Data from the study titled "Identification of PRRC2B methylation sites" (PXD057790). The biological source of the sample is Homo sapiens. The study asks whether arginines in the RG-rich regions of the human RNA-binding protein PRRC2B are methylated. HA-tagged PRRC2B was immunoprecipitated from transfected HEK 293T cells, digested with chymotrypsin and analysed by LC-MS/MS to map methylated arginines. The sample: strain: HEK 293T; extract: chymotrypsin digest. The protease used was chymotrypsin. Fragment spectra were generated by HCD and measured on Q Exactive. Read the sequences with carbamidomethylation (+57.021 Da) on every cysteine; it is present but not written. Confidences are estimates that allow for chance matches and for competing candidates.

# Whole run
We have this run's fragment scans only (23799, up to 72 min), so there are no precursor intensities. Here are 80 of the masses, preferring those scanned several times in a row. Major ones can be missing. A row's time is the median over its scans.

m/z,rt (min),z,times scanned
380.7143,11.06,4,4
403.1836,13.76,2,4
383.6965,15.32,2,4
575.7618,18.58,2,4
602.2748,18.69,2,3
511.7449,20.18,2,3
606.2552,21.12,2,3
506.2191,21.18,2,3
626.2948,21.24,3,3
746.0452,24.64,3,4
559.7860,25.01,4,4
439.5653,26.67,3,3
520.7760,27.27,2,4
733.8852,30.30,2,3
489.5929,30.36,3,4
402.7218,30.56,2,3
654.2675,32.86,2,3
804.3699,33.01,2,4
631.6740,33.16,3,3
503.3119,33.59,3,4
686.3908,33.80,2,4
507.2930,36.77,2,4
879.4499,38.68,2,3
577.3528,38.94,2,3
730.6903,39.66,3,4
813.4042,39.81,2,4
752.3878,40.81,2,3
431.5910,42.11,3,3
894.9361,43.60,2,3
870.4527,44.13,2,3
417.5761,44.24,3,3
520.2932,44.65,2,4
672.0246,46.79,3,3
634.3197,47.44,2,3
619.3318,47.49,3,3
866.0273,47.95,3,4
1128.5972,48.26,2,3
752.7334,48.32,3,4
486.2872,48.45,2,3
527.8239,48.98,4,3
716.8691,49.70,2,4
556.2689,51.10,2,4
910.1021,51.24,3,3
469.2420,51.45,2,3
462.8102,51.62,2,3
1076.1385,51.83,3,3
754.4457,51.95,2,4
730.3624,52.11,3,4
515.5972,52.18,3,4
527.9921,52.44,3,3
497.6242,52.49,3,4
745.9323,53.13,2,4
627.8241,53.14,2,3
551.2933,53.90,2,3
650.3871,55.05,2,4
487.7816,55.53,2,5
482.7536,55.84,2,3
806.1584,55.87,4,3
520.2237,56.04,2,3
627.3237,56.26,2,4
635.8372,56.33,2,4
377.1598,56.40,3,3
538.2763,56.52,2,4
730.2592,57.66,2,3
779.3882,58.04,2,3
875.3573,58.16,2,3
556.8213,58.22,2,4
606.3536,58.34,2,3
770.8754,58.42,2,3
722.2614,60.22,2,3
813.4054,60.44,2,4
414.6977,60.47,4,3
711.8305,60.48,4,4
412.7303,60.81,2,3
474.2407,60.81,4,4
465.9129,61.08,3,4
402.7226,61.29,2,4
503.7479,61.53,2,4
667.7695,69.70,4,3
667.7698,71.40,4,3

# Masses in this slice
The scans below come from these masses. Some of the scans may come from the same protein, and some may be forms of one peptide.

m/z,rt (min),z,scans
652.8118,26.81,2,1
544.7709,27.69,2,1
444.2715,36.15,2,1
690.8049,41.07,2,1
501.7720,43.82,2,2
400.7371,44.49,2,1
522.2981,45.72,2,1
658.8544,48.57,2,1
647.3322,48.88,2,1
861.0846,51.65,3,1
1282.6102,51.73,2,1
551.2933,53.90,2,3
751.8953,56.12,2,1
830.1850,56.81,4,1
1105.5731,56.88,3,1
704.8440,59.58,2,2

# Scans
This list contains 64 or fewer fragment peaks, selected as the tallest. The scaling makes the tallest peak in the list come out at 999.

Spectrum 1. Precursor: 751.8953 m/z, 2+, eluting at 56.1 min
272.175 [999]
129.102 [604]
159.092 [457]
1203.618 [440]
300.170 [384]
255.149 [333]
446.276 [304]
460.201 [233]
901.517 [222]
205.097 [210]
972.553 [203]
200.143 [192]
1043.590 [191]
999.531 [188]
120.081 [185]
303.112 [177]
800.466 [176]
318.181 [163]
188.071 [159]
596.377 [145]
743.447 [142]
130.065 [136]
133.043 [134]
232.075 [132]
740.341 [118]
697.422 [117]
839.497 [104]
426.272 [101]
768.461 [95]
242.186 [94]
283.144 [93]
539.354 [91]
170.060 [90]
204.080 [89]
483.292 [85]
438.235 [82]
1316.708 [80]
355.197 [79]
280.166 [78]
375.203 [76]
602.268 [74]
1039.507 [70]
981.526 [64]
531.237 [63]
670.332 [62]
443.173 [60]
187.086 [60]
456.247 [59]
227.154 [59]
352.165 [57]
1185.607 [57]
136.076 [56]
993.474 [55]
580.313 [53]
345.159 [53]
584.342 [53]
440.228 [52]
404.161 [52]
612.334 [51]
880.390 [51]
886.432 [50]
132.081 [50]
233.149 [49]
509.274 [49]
Rank 1: WLCAATGPSIKIW
Probability correct: 99%
Assigned peaks: 133.04 [imm. C(cam)]; 159.09 [imm. W]; 187.09 [y1-H2O]; 204.08 [int CA-CO]; 205.10 [y1]; 232.08 [int CA]; 242.19 [int IK]; 272.18 [a2]; 300.17 [b2]; 303.11 [int CAA]; 318.18 [y2]; 345.16 [int LCA]; 355.20 [int GPSI]; 404.16 [int CAAT]; 426.27 [int PSIK]; 446.28 [y3]; 460.20 [b3]; 531.24 [b4]; 539.35 [int PSIKI]; 743.45 [y6]; 800.47 [y7]; 901.52 [y8]; 972.55 [y9]; 1039.51 [b10-H2O]; 1043.59 [y10]; 1185.61 [b11]; 1203.62 [y11]; 1316.71 [y12]

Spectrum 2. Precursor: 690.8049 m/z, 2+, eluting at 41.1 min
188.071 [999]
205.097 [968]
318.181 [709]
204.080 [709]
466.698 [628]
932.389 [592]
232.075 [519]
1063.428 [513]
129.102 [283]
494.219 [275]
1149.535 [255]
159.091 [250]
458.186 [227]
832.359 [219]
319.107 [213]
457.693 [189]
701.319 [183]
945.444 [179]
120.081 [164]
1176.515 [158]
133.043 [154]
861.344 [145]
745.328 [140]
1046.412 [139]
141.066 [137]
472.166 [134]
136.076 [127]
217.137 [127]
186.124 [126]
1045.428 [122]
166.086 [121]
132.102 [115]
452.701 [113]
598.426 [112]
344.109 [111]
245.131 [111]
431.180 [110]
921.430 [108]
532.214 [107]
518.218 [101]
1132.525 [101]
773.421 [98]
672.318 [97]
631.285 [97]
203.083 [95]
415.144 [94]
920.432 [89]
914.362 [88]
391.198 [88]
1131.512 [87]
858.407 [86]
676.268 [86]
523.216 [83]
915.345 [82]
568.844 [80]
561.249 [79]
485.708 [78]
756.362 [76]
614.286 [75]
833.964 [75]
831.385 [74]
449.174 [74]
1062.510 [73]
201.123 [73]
Rank 1: CASGGKDGQAMLW
Probability correct: 99%
Assigned peaks: 133.04 [a1]; 159.09 [imm. W]; 186.12 [int GK]; 203.08 [int AM]; 204.08 [a2]; 205.10 [y1]; 217.14 [int ML-CO]; 232.08 [b2]; 245.13 [int ML]; 318.18 [y2]; 319.11 [b3]; 415.14 [b5-H2O]; 431.18 [b9++]; 457.69 [b10-H2O++]; 458.19 [b10-NH3++]; 466.70 [b10++]; 523.22 [b11-H2O++]; 532.21 [b11++]; 561.25 [b6]; 631.29 [y5-NH3]; 676.27 [b7]; 861.34 [b9]; 932.39 [b10]; 1045.43 [b11-H2O]; 1046.41 [b11-NH3]; 1062.51 [y10]; 1063.43 [b11]; 1149.54 [y11]; 1176.52 [b12]

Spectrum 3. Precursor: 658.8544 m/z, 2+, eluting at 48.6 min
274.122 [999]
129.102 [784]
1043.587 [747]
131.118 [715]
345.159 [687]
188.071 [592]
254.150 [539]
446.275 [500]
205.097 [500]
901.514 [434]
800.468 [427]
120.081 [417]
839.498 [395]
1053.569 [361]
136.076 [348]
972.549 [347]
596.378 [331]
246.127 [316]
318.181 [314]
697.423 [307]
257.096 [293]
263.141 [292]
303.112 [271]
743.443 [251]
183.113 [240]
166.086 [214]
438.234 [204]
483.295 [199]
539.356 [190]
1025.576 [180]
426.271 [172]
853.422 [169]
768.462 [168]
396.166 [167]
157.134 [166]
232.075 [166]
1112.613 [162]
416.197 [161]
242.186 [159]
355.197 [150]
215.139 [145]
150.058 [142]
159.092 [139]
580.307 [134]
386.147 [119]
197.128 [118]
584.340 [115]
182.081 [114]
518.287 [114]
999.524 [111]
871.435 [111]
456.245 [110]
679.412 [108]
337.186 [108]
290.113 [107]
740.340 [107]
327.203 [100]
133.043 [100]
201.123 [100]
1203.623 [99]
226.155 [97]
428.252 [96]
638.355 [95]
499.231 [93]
Compared with scan 1, the neutral mass is about 186.08 Da lighter. The peaks in common include that scan's y2, y3, y6, y7, y8, y9, y10 and y11. Moved by the same mass: that scan's b3 to 274.12 (b2 here), b4 to 345.16 (b3 here), b11 to 999.52 (b10 here).
Rank 1: LCAATGPSIKIW
Probability correct: 99%
Assigned peaks: 133.04 [imm. C(cam)]; 159.09 [imm. W]; 183.11 [int SI-H2O]; 201.12 [int SI]; 205.10 [y1]; 232.08 [int CA]; 242.19 [int IK]; 246.13 [a2]; 274.12 [b2]; 303.11 [int CAA]; 318.18 [y2]; 345.16 [b3]; 355.20 [int GPSI]; 416.20 [b4]; 426.27 [int PSIK]; 446.28 [y3]; 499.23 [b5-H2O]; 539.36 [int PSIKI]; 740.34 [b8-H2O]; 743.44 [y6]; 800.47 [y7]; 853.42 [b9-H2O]; 871.44 [b9]; 901.51 [y8]; 972.55 [y9]; 999.52 [b10]; 1025.58 [y10-H2O]; 1043.59 [y10]; 1112.61 [b11]; 1203.62 [y11]

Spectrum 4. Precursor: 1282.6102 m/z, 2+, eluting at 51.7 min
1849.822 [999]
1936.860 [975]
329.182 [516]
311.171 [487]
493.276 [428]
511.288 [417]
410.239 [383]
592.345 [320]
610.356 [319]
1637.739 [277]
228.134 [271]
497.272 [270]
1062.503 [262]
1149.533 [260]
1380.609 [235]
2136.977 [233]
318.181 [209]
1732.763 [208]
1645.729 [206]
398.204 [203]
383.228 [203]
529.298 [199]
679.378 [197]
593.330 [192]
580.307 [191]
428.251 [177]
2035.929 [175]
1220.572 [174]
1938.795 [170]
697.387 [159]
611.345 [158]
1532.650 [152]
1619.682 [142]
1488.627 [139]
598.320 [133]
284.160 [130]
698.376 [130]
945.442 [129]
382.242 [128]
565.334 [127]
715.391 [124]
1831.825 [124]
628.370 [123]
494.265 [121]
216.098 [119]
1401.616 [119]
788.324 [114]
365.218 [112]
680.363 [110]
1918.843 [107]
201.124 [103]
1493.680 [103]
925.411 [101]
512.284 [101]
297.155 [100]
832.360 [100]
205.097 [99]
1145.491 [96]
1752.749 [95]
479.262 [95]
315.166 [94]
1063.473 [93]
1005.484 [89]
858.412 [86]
Against scan 2, the neutral mass is about 1183.61 Da heavier. The peaks in common include that scan's y1, y2, y10 and y11.
Rank 1: LNTVTVSPDGSLCASGGKDGQAMLW
Probability correct: 99%
Assigned peaks: 201.12 [int TV]; 205.10 [y1]; 216.10 [int NT]; 228.13 [b2]; 284.16 [int VSP]; 297.16 [int NTV-H2O]; 311.17 [b3-H2O]; 315.17 [int NTV]; 318.18 [y2]; 329.18 [b3]; 410.24 [b4-H2O]; 428.25 [b4]; 511.29 [b5-H2O]; 529.30 [b5]; 610.36 [b6-H2O]; 611.35 [b6-NH3]; 628.37 [b6]; 697.39 [b7-H2O]; 698.38 [b7-NH3]; 715.39 [b7]; 925.41 [y18++]; 1005.48 [y9]; 1062.50 [y10]; 1149.53 [y11]; 1220.57 [y12]; 1380.61 [y13]; 1493.68 [y14]; 1637.74 [y16]; 1752.75 [y17]; 1831.83 [y18-H2O]; 1849.82 [y18]; 1918.84 [y19-H2O]; 1936.86 [y19]; 2035.93 [y20]; 2136.98 [y21]

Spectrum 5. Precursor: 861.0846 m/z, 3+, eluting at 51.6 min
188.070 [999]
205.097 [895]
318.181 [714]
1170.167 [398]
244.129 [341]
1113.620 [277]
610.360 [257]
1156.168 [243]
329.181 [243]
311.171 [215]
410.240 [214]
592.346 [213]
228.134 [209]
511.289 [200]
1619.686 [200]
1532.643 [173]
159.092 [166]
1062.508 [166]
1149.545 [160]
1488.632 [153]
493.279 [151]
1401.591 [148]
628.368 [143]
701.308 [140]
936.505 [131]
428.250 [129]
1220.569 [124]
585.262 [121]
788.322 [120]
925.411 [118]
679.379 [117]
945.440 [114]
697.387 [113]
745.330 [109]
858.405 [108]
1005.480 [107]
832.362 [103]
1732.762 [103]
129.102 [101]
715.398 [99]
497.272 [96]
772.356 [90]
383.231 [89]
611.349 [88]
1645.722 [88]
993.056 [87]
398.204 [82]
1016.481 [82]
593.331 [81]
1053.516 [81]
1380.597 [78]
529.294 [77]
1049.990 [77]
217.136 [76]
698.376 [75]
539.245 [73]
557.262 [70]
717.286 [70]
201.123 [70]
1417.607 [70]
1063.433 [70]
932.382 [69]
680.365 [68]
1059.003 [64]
Rank 1: LNTVTVSP(ox)DGSLCASGGKDGQAMLW at M+1
Probability correct: 90%
Assigned peaks: 159.09 [imm. W]; 201.12 [int TV]; 205.10 [y1]; 228.13 [b2]; 244.13 [int KD]; 311.17 [b3-H2O]; 318.18 [y2]; 329.18 [b3]; 410.24 [b4-H2O]; 428.25 [b4]; 511.29 [b5-H2O]; 529.29 [b5]; 610.36 [b6-H2O]; 628.37 [b6]; 697.39 [b7-H2O]; 698.38 [b7-NH3]; 715.40 [b7]; 1005.48 [y9]; 1062.51 [y10]; 1220.57 [y12]; 1380.60 [y13]

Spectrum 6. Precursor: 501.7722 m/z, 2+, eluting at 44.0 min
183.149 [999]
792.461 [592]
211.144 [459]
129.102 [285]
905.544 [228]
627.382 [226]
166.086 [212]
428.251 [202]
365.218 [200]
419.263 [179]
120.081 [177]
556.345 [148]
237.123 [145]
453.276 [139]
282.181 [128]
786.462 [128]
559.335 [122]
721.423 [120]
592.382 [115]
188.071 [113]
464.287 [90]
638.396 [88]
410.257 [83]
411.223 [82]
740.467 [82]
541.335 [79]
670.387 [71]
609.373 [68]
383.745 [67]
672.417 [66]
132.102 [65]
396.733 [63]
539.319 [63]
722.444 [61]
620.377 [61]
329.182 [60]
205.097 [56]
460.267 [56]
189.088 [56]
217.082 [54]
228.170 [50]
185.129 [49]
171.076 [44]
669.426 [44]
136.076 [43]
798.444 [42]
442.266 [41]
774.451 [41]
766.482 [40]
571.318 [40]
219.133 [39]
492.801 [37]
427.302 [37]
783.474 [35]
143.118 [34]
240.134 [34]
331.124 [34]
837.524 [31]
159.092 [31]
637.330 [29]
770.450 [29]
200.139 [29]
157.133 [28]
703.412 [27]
Rank 1: TDNLVRVW
Probability correct: 90%
Assigned peaks: 159.09 [imm. W]; 189.09 [a2]; 205.10 [y1]; 217.08 [b2]; 331.12 [b3]; 460.27 [y3]; 559.34 [y4]; 672.42 [y5]; 770.45 [a7]; 786.46 [y6]; 798.44 [b7]

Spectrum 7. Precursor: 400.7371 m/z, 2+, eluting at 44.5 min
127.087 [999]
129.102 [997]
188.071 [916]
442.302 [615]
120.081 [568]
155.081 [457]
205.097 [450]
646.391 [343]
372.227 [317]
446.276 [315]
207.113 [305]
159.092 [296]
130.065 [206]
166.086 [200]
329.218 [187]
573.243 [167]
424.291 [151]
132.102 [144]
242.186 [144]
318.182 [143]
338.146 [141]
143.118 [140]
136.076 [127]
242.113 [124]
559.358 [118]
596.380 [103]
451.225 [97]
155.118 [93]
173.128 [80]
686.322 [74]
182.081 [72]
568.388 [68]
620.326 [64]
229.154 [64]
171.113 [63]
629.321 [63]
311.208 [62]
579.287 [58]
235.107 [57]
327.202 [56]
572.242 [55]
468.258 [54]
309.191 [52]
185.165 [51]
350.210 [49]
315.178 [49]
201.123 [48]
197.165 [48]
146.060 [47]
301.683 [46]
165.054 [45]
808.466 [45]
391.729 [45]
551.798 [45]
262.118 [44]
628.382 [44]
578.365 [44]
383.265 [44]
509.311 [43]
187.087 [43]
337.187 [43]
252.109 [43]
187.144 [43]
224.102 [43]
Compared with scan 3, this peptide measures about 516.23 Da lighter. Shared peaks include that scan's y1, y2 and y3. Shifted by that mass: scan 3's b11 to 596.38 (b6 here).
Rank 1: GPSIKIW
Probability correct: 99%
Assigned peaks: 127.09 [a2]; 155.08 [b2]; 159.09 [imm. W]; 187.09 [y1-H2O]; 205.10 [y1]; 224.10 [b3-H2O]; 242.11 [b3]; 311.21 [int SIK-H2O]; 318.18 [y2]; 329.22 [int SIK]; 337.19 [b4-H2O]; 372.23 [y6++]; 391.73 [p-H2O++]; 442.30 [int SIKI]; 446.28 [y3]; 559.36 [y4]; 578.37 [b6-H2O]; 596.38 [b6]; 628.38 [y5-H2O]; 646.39 [y5]

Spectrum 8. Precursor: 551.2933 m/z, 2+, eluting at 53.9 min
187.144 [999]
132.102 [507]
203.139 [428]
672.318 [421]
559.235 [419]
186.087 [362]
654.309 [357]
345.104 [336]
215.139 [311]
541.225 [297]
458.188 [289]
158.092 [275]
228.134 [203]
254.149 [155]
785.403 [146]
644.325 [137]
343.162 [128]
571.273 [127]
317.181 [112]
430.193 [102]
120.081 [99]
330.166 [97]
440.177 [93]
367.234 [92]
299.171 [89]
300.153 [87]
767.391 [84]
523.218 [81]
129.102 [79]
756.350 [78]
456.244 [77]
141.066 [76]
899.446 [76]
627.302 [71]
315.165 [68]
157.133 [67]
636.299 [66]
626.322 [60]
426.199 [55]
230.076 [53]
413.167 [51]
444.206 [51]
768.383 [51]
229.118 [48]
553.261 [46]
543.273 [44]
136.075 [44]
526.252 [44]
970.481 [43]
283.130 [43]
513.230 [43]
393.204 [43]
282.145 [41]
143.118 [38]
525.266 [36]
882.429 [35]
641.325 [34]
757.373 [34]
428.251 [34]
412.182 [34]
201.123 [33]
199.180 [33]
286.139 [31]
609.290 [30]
Rank 1: TLDGGDIINAL
Probability correct: 99%
Assigned peaks: 132.10 [y1]; 158.09 [int NA-CO]; 186.09 [int NA]; 187.14 [a2]; 201.12 [int LD-CO]; 203.14 [y2]; 215.14 [b2]; 228.13 [int IN]; 229.12 [int LD]; 230.08 [int DGG]; 286.14 [int LDG]; 299.17 [y3-H2O]; 300.15 [y3-NH3]; 317.18 [y3]; 330.17 [b3]; 343.16 [int LDGG]; 345.10 [int DGGD]; 426.20 [b5-H2O]; 444.21 [b5]; 456.24 [int DIIN]; 541.23 [b6-H2O]; 559.24 [b6]; 644.33 [a7]; 654.31 [b7-H2O]; 672.32 [b7]; 767.39 [b8-H2O]; 785.40 [b8]; 899.45 [b9]; 970.48 [b10]

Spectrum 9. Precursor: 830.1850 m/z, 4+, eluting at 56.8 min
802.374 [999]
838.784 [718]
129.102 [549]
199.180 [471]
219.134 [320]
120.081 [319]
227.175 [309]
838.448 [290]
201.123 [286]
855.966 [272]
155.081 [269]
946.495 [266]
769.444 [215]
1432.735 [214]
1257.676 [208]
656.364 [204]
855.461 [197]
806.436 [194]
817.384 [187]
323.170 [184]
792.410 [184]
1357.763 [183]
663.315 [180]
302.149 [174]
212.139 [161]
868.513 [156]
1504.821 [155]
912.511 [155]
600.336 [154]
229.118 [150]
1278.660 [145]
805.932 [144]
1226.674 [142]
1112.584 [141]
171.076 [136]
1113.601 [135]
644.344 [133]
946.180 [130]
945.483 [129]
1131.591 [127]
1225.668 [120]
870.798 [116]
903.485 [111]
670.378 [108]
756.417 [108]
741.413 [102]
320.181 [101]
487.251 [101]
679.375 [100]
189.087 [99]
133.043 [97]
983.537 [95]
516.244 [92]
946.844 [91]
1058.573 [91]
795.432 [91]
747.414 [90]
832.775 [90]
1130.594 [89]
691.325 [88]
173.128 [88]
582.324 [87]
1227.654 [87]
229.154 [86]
Rank 1: DLEGKIIVDELKQEVISTSSKAEPPQCTSL at M+3
Probability correct: 99%
Assigned peaks: 133.04 [imm. C(cam)]; 201.12 [a2]; 219.13 [y2]; 229.12 [b2]; 320.18 [y3]; 323.17 [int PPQ]; 656.36 [b6]; 741.41 [b13++]; 769.44 [b7]; 795.43 [b22+++]; 802.37 [y7]; 805.93 [b14++]; 806.44 [b14++ 13C]; 838.45 [b23+++]; 838.78 [b23+++ 13C]; 855.46 [b15++]; 855.97 [b15++ 13C]; 868.51 [b8]; 870.80 [b24+++]; 983.54 [b9]; 1112.58 [b10]; 1225.67 [b11]; 1226.67 [b11 13C]

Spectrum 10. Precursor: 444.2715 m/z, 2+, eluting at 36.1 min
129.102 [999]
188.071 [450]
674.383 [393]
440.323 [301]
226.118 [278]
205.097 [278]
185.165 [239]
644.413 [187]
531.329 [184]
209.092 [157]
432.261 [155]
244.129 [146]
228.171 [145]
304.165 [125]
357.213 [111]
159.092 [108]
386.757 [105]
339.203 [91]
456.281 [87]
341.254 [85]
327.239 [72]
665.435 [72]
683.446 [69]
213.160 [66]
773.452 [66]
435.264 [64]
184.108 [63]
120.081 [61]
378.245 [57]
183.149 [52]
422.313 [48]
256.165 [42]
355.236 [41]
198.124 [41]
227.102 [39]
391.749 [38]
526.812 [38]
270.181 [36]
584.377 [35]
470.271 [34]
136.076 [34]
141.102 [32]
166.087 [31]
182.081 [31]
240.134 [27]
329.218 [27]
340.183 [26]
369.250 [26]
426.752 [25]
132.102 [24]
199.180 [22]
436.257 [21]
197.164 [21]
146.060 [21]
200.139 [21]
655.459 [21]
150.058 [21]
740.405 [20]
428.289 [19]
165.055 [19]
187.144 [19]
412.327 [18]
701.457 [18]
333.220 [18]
Rank 1: DKLVKVW
Probability correct: 99%
Assigned peaks: 159.09 [imm. W]; 205.10 [y1]; 226.12 [b2-H2O]; 227.10 [b2-NH3]; 244.13 [b2]; 304.17 [y2]; 327.24 [int VKV]; 329.22 [a3]; 333.22 [b6-H2O++]; 339.20 [b3-H2O]; 340.18 [b3-NH3]; 341.25 [int KLV]; 357.21 [b3]; 378.25 [y6-NH3++]; 386.76 [y6++]; 428.29 [a4]; 432.26 [y3]; 435.26 [p-H2O++]; 440.32 [int LVKV]; 456.28 [b4]; 531.33 [y4]; 584.38 [b5]; 644.41 [y5]; 665.44 [b6-H2O]; 683.45 [b6]

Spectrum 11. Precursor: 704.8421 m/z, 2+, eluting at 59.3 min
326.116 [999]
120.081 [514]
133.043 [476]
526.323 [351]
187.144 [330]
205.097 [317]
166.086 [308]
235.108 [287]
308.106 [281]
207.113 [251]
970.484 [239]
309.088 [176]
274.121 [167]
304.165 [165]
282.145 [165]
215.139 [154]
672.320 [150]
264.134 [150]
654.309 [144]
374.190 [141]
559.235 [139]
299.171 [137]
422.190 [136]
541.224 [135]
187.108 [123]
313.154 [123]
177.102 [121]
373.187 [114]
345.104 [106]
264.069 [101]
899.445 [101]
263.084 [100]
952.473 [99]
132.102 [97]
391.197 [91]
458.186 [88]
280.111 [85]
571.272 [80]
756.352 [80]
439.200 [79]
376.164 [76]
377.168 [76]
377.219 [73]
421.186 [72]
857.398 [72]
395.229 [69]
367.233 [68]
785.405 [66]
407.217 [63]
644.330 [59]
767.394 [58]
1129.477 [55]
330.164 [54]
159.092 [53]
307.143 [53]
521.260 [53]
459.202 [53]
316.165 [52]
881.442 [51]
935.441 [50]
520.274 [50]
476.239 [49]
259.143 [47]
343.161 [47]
Compared with scan 8, this peptide measures about 307.10 Da heavier. The peaks in common include that scan's b2, b3, b6, b7, b8, b9 and b10. Moved by the same mass: scan 8's y1 to 439.20 (y3 here).
Rank 1: TLDGGDIINALCF
Probability correct: 99%
Assigned peaks: 120.08 [imm. F]; 133.04 [imm. C(cam)]; 166.09 [y1]; 187.14 [a2]; 215.14 [b2]; 299.17 [int INA]; 308.11 [y2-H2O]; 326.12 [y2]; 330.16 [b3]; 343.16 [int LDGG]; 345.10 [int DGGD]; 439.20 [y3]; 459.20 [int NALC]; 541.22 [b6-H2O]; 559.24 [b6]; 654.31 [b7-H2O]; 672.32 [b7]; 767.39 [b8-H2O]; 785.41 [b8]; 881.44 [b9-H2O]; 899.45 [b9]; 952.47 [b10-H2O]; 970.48 [b10]

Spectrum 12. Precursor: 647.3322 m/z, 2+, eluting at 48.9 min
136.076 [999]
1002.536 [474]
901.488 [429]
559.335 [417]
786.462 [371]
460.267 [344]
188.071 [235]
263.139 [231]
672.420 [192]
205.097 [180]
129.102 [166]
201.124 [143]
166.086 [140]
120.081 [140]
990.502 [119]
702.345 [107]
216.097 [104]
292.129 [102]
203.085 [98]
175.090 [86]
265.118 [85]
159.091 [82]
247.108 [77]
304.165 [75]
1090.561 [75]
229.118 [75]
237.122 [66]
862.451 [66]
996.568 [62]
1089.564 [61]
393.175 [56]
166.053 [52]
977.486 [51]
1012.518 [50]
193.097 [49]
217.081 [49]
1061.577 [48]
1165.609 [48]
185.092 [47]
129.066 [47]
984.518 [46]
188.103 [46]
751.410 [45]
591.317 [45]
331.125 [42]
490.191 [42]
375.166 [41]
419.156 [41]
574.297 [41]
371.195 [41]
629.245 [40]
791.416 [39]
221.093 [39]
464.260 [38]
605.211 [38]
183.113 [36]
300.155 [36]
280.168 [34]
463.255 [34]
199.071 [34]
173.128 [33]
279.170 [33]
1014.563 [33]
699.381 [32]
Against scan 6, the neutral mass is about 291.12 Da heavier. Shared peaks include scan 6's y1, y3, y4, y5 and y6. Moved by the same mass: scan 6's b7 to 1089.56 (b10 here).
Rank 1: AGYTDNLVRVW
Probability correct: 99%
Assigned peaks: 129.07 [b2]; 136.08 [imm. Y]; 159.09 [imm. W]; 193.10 [int GY-CO]; 199.07 [int TD-H2O]; 205.10 [y1]; 217.08 [int TD]; 221.09 [int GY]; 237.12 [int YT-CO]; 247.11 [int YT-H2O]; 265.12 [int YT]; 292.13 [b3]; 304.17 [y2]; 331.13 [int TDN]; 375.17 [b4-H2O]; 393.18 [b4]; 460.27 [y3]; 490.19 [b5-H2O]; 559.34 [y4]; 574.30 [y9-H2O++]; 672.42 [y5]; 786.46 [y6]; 901.49 [y7]; 984.52 [y8-H2O]; 990.50 [b9]; 1002.54 [y8]; 1061.58 [a10]; 1089.56 [b10]; 1090.56 [b10 13C]; 1165.61 [y9]

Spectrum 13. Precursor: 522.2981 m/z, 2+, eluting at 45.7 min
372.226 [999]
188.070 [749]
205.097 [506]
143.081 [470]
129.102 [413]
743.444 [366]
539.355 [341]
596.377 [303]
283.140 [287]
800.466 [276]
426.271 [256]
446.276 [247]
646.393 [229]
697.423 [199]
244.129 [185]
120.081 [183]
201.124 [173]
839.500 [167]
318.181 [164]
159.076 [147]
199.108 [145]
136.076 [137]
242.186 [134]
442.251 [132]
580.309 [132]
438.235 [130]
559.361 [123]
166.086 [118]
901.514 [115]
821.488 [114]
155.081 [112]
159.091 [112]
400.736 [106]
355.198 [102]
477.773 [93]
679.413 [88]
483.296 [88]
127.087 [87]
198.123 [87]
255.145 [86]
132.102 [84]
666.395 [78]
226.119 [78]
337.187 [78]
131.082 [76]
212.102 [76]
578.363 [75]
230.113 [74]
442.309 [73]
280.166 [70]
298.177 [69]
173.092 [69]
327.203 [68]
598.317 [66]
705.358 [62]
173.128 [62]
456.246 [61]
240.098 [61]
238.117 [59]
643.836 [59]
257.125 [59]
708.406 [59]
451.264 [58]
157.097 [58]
Compared with scan 7, this peptide measures about 243.12 Da heavier. Recurring here: scan 7's y1, y2, y3, y4, y5 and y6++. Shifted by that mass: scan 7's b6 to 839.50 (b9 here).
Rank 1: AATGPSIKIW
Probability correct: 99%
Assigned peaks: 127.09 [int GP-CO]; 131.08 [int TG-CO]; 143.08 [b2]; 155.08 [int GP]; 159.08 [int TG]; 159.09 [imm. W]; 173.09 [int AT]; 173.13 [int SI-CO]; 201.12 [int SI]; 205.10 [y1]; 212.10 [int ATG-H2O]; 226.12 [b3-H2O]; 230.11 [int ATG]; 242.19 [int IK]; 244.13 [b3]; 280.17 [int PSI-H2O]; 283.14 [b4-H2O]; 298.18 [int PSI]; 318.18 [y2]; 355.20 [b8-NH3++]; 372.23 [y6++]; 400.74 [y7++]; 426.27 [int PSIK]; 442.25 [y8-H2O++]; 446.28 [y3]; 451.26 [y8++]; 477.77 [y9-H2O++]; 539.36 [int PSIKI]; 559.36 [y4]; 580.31 [b7-H2O]; 598.32 [b7]; 646.39 [y5]; 708.41 [b8-H2O]; 743.44 [y6]; 800.47 [y7]; 821.49 [b9-H2O]; 839.50 [b9]; 901.51 [y8]

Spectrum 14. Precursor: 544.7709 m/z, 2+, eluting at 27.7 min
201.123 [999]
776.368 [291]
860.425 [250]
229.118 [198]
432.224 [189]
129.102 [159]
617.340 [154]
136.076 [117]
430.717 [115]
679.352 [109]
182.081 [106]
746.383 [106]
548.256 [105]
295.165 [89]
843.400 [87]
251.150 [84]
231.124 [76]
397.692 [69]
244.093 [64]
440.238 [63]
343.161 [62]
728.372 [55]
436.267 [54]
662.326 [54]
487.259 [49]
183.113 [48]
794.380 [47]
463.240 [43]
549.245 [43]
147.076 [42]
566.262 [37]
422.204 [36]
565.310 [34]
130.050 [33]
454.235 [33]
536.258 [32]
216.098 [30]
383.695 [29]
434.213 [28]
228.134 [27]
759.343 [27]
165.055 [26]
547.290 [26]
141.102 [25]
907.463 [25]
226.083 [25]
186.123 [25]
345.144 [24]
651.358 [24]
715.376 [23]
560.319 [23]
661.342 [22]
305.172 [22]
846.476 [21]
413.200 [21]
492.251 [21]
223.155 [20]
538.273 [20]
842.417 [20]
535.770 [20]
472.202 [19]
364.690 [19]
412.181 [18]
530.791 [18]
Rank 1: DLNEGKHLY
Probability correct: 99%
Assigned peaks: 136.08 [imm. Y]; 182.08 [y1]; 186.12 [int GK]; 201.12 [a2]; 216.10 [int NE-CO]; 223.16 [int HL-CO]; 226.08 [int NE-H2O]; 228.13 [int LN]; 229.12 [b2]; 244.09 [int NE]; 251.15 [int HL]; 295.17 [y2]; 343.16 [b3]; 364.69 [y6-H2O++]; 397.69 [b7++]; 422.20 [y7-NH3++]; 430.72 [y7++]; 432.22 [y3]; 436.27 [int GKHL]; 454.24 [b8++]; 472.20 [b4]; 487.26 [y8++]; 535.77 [p-H2O++]; 536.26 [p-NH3++]; 560.32 [y4]; 617.34 [y5]; 728.37 [y6-H2O]; 746.38 [y6]; 776.37 [b7-H2O]; 794.38 [b7]; 842.42 [y7-H2O]; 843.40 [y7-NH3]; 860.43 [y7]; 907.46 [b8]

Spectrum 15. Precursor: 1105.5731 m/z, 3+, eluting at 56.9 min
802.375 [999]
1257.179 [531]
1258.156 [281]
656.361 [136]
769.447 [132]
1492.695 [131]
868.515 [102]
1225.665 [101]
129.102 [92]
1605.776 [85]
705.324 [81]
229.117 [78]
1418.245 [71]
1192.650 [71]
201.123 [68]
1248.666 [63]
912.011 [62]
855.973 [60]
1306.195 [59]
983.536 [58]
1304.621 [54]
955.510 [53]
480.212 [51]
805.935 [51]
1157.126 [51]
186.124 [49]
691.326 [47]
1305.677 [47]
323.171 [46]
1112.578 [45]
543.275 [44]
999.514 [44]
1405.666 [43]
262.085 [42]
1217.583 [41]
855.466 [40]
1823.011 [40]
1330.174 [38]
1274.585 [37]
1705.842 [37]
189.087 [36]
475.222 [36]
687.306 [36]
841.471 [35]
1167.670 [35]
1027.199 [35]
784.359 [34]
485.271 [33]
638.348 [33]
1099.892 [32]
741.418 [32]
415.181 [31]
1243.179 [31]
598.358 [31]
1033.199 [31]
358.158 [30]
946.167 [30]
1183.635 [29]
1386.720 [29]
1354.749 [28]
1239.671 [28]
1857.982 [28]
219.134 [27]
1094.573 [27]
Rank 1: DLEGKIIVDELKQEVISTSSKAEPPQCTSL
Probability correct: 99%
Assigned peaks: 186.12 [int GK]; 189.09 [int ST]; 201.12 [a2]; 219.13 [y2]; 229.12 [b2]; 262.09 [int CT]; 323.17 [int PPQ]; 358.16 [b3]; 415.18 [b4]; 480.21 [y4]; 485.27 [int KQEV]; 543.28 [b5]; 638.35 [b6-H2O]; 656.36 [b6]; 687.31 [y6-H2O]; 705.32 [y6]; 741.42 [b13++]; 769.45 [b7]; 784.36 [y7-H2O]; 802.38 [y7]; 805.94 [b14++]; 855.47 [b15++]; 855.97 [b15++ 13C]; 868.52 [b8]; 912.01 [b16++]; 983.54 [b9]; 1094.57 [b10-H2O]; 1099.89 [p-NH3+++]; 1112.58 [b10]; 1157.13 [b21++]; 1183.64 [b22-H2O++]; 1192.65 [b22++]; 1217.58 [y11]; 1225.67 [b11]; 1248.67 [b23-NH3++]; 1257.18 [b23++]; 1304.62 [y12]; 1305.68 [b24++]; 1330.17 [y24++]; 1386.72 [y25++]; 1405.67 [y13]; 1418.25 [b26++]; 1492.70 [y14]; 1605.78 [y15]; 1823.01 [b16]

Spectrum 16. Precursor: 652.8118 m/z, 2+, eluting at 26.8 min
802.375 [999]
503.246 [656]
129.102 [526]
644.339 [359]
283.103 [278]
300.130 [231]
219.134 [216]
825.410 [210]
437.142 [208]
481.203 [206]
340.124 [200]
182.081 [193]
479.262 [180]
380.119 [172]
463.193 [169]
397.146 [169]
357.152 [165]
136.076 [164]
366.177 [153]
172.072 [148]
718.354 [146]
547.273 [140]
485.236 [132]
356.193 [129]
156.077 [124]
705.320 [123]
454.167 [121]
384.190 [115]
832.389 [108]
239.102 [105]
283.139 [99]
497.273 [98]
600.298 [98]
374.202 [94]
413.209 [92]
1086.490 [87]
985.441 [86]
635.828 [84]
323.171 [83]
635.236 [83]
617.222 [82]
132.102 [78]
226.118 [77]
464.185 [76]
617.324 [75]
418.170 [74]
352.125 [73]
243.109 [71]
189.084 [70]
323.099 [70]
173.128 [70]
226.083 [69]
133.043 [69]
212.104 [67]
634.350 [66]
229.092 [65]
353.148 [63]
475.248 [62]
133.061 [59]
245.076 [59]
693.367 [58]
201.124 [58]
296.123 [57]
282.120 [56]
Against scan 15, this peptide measures about 2010.09 Da lighter. Recurring here: scan 15's y2, y6 and y7. Moved by the same mass, divided by the ion's charge: scan 15's b26++ to 413.21 (b8++ here).
Rank 1: SSKAEPPQCTSL
Probability correct: 99%
Assigned peaks: 132.10 [y1]; 133.04 [imm. C(cam)]; 201.12 [y2-H2O]; 219.13 [y2]; 323.17 [int PPQ]; 356.19 [b4-H2O]; 374.20 [b4]; 413.21 [b8++]; 475.25 [a5]; 485.24 [b5-H2O]; 503.25 [b5]; 600.30 [b6]; 705.32 [y6]; 802.38 [y7]; 825.41 [b8]; 985.44 [b9]; 1086.49 [b10]

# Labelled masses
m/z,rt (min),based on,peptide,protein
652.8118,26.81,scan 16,SSKAEPPQCTSL,RACK1
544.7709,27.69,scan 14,DLNEGKHLY,RACK1
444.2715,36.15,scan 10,DKLVKVW,RACK1
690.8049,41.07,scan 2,CASGGKDGQAMLW,RACK1
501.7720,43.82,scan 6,TDNLVRVW,RACK1
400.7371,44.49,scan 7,GPSIKIW,RACK1
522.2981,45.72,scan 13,AATGPSIKIW,RACK1
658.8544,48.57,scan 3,LCAATGPSIKIW,RACK1
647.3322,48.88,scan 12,AGYTDNLVRVW,RACK1
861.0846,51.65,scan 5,LNTVTVSP(ox)DGSLCASGGKDGQAMLW at M+1,RACK1
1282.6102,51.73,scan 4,LNTVTVSPDGSLCASGGKDGQAMLW,RACK1
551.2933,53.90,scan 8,TLDGGDIINAL,RACK1
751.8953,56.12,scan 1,WLCAATGPSIKIW,RACK1
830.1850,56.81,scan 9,DLEGKIIVDELKQEVISTSSKAEPPQCTSL at M+3,RACK1
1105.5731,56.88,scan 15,DLEGKIIVDELKQEVISTSSKAEPPQCTSL,RACK1
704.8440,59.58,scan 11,TLDGGDIINALCF,RACK1

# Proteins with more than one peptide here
- Scans 1, 2, 3, 4, 5, 6, 7, 8, 9, 10, 11, 12, 13, 14, 15 and 16: 14 peptides of Small ribosomal subunit protein RACK1 (RACK1, P63244). These scans cover residues 171-177, 195-241, 247-289 and 300-310 of its 317 residues.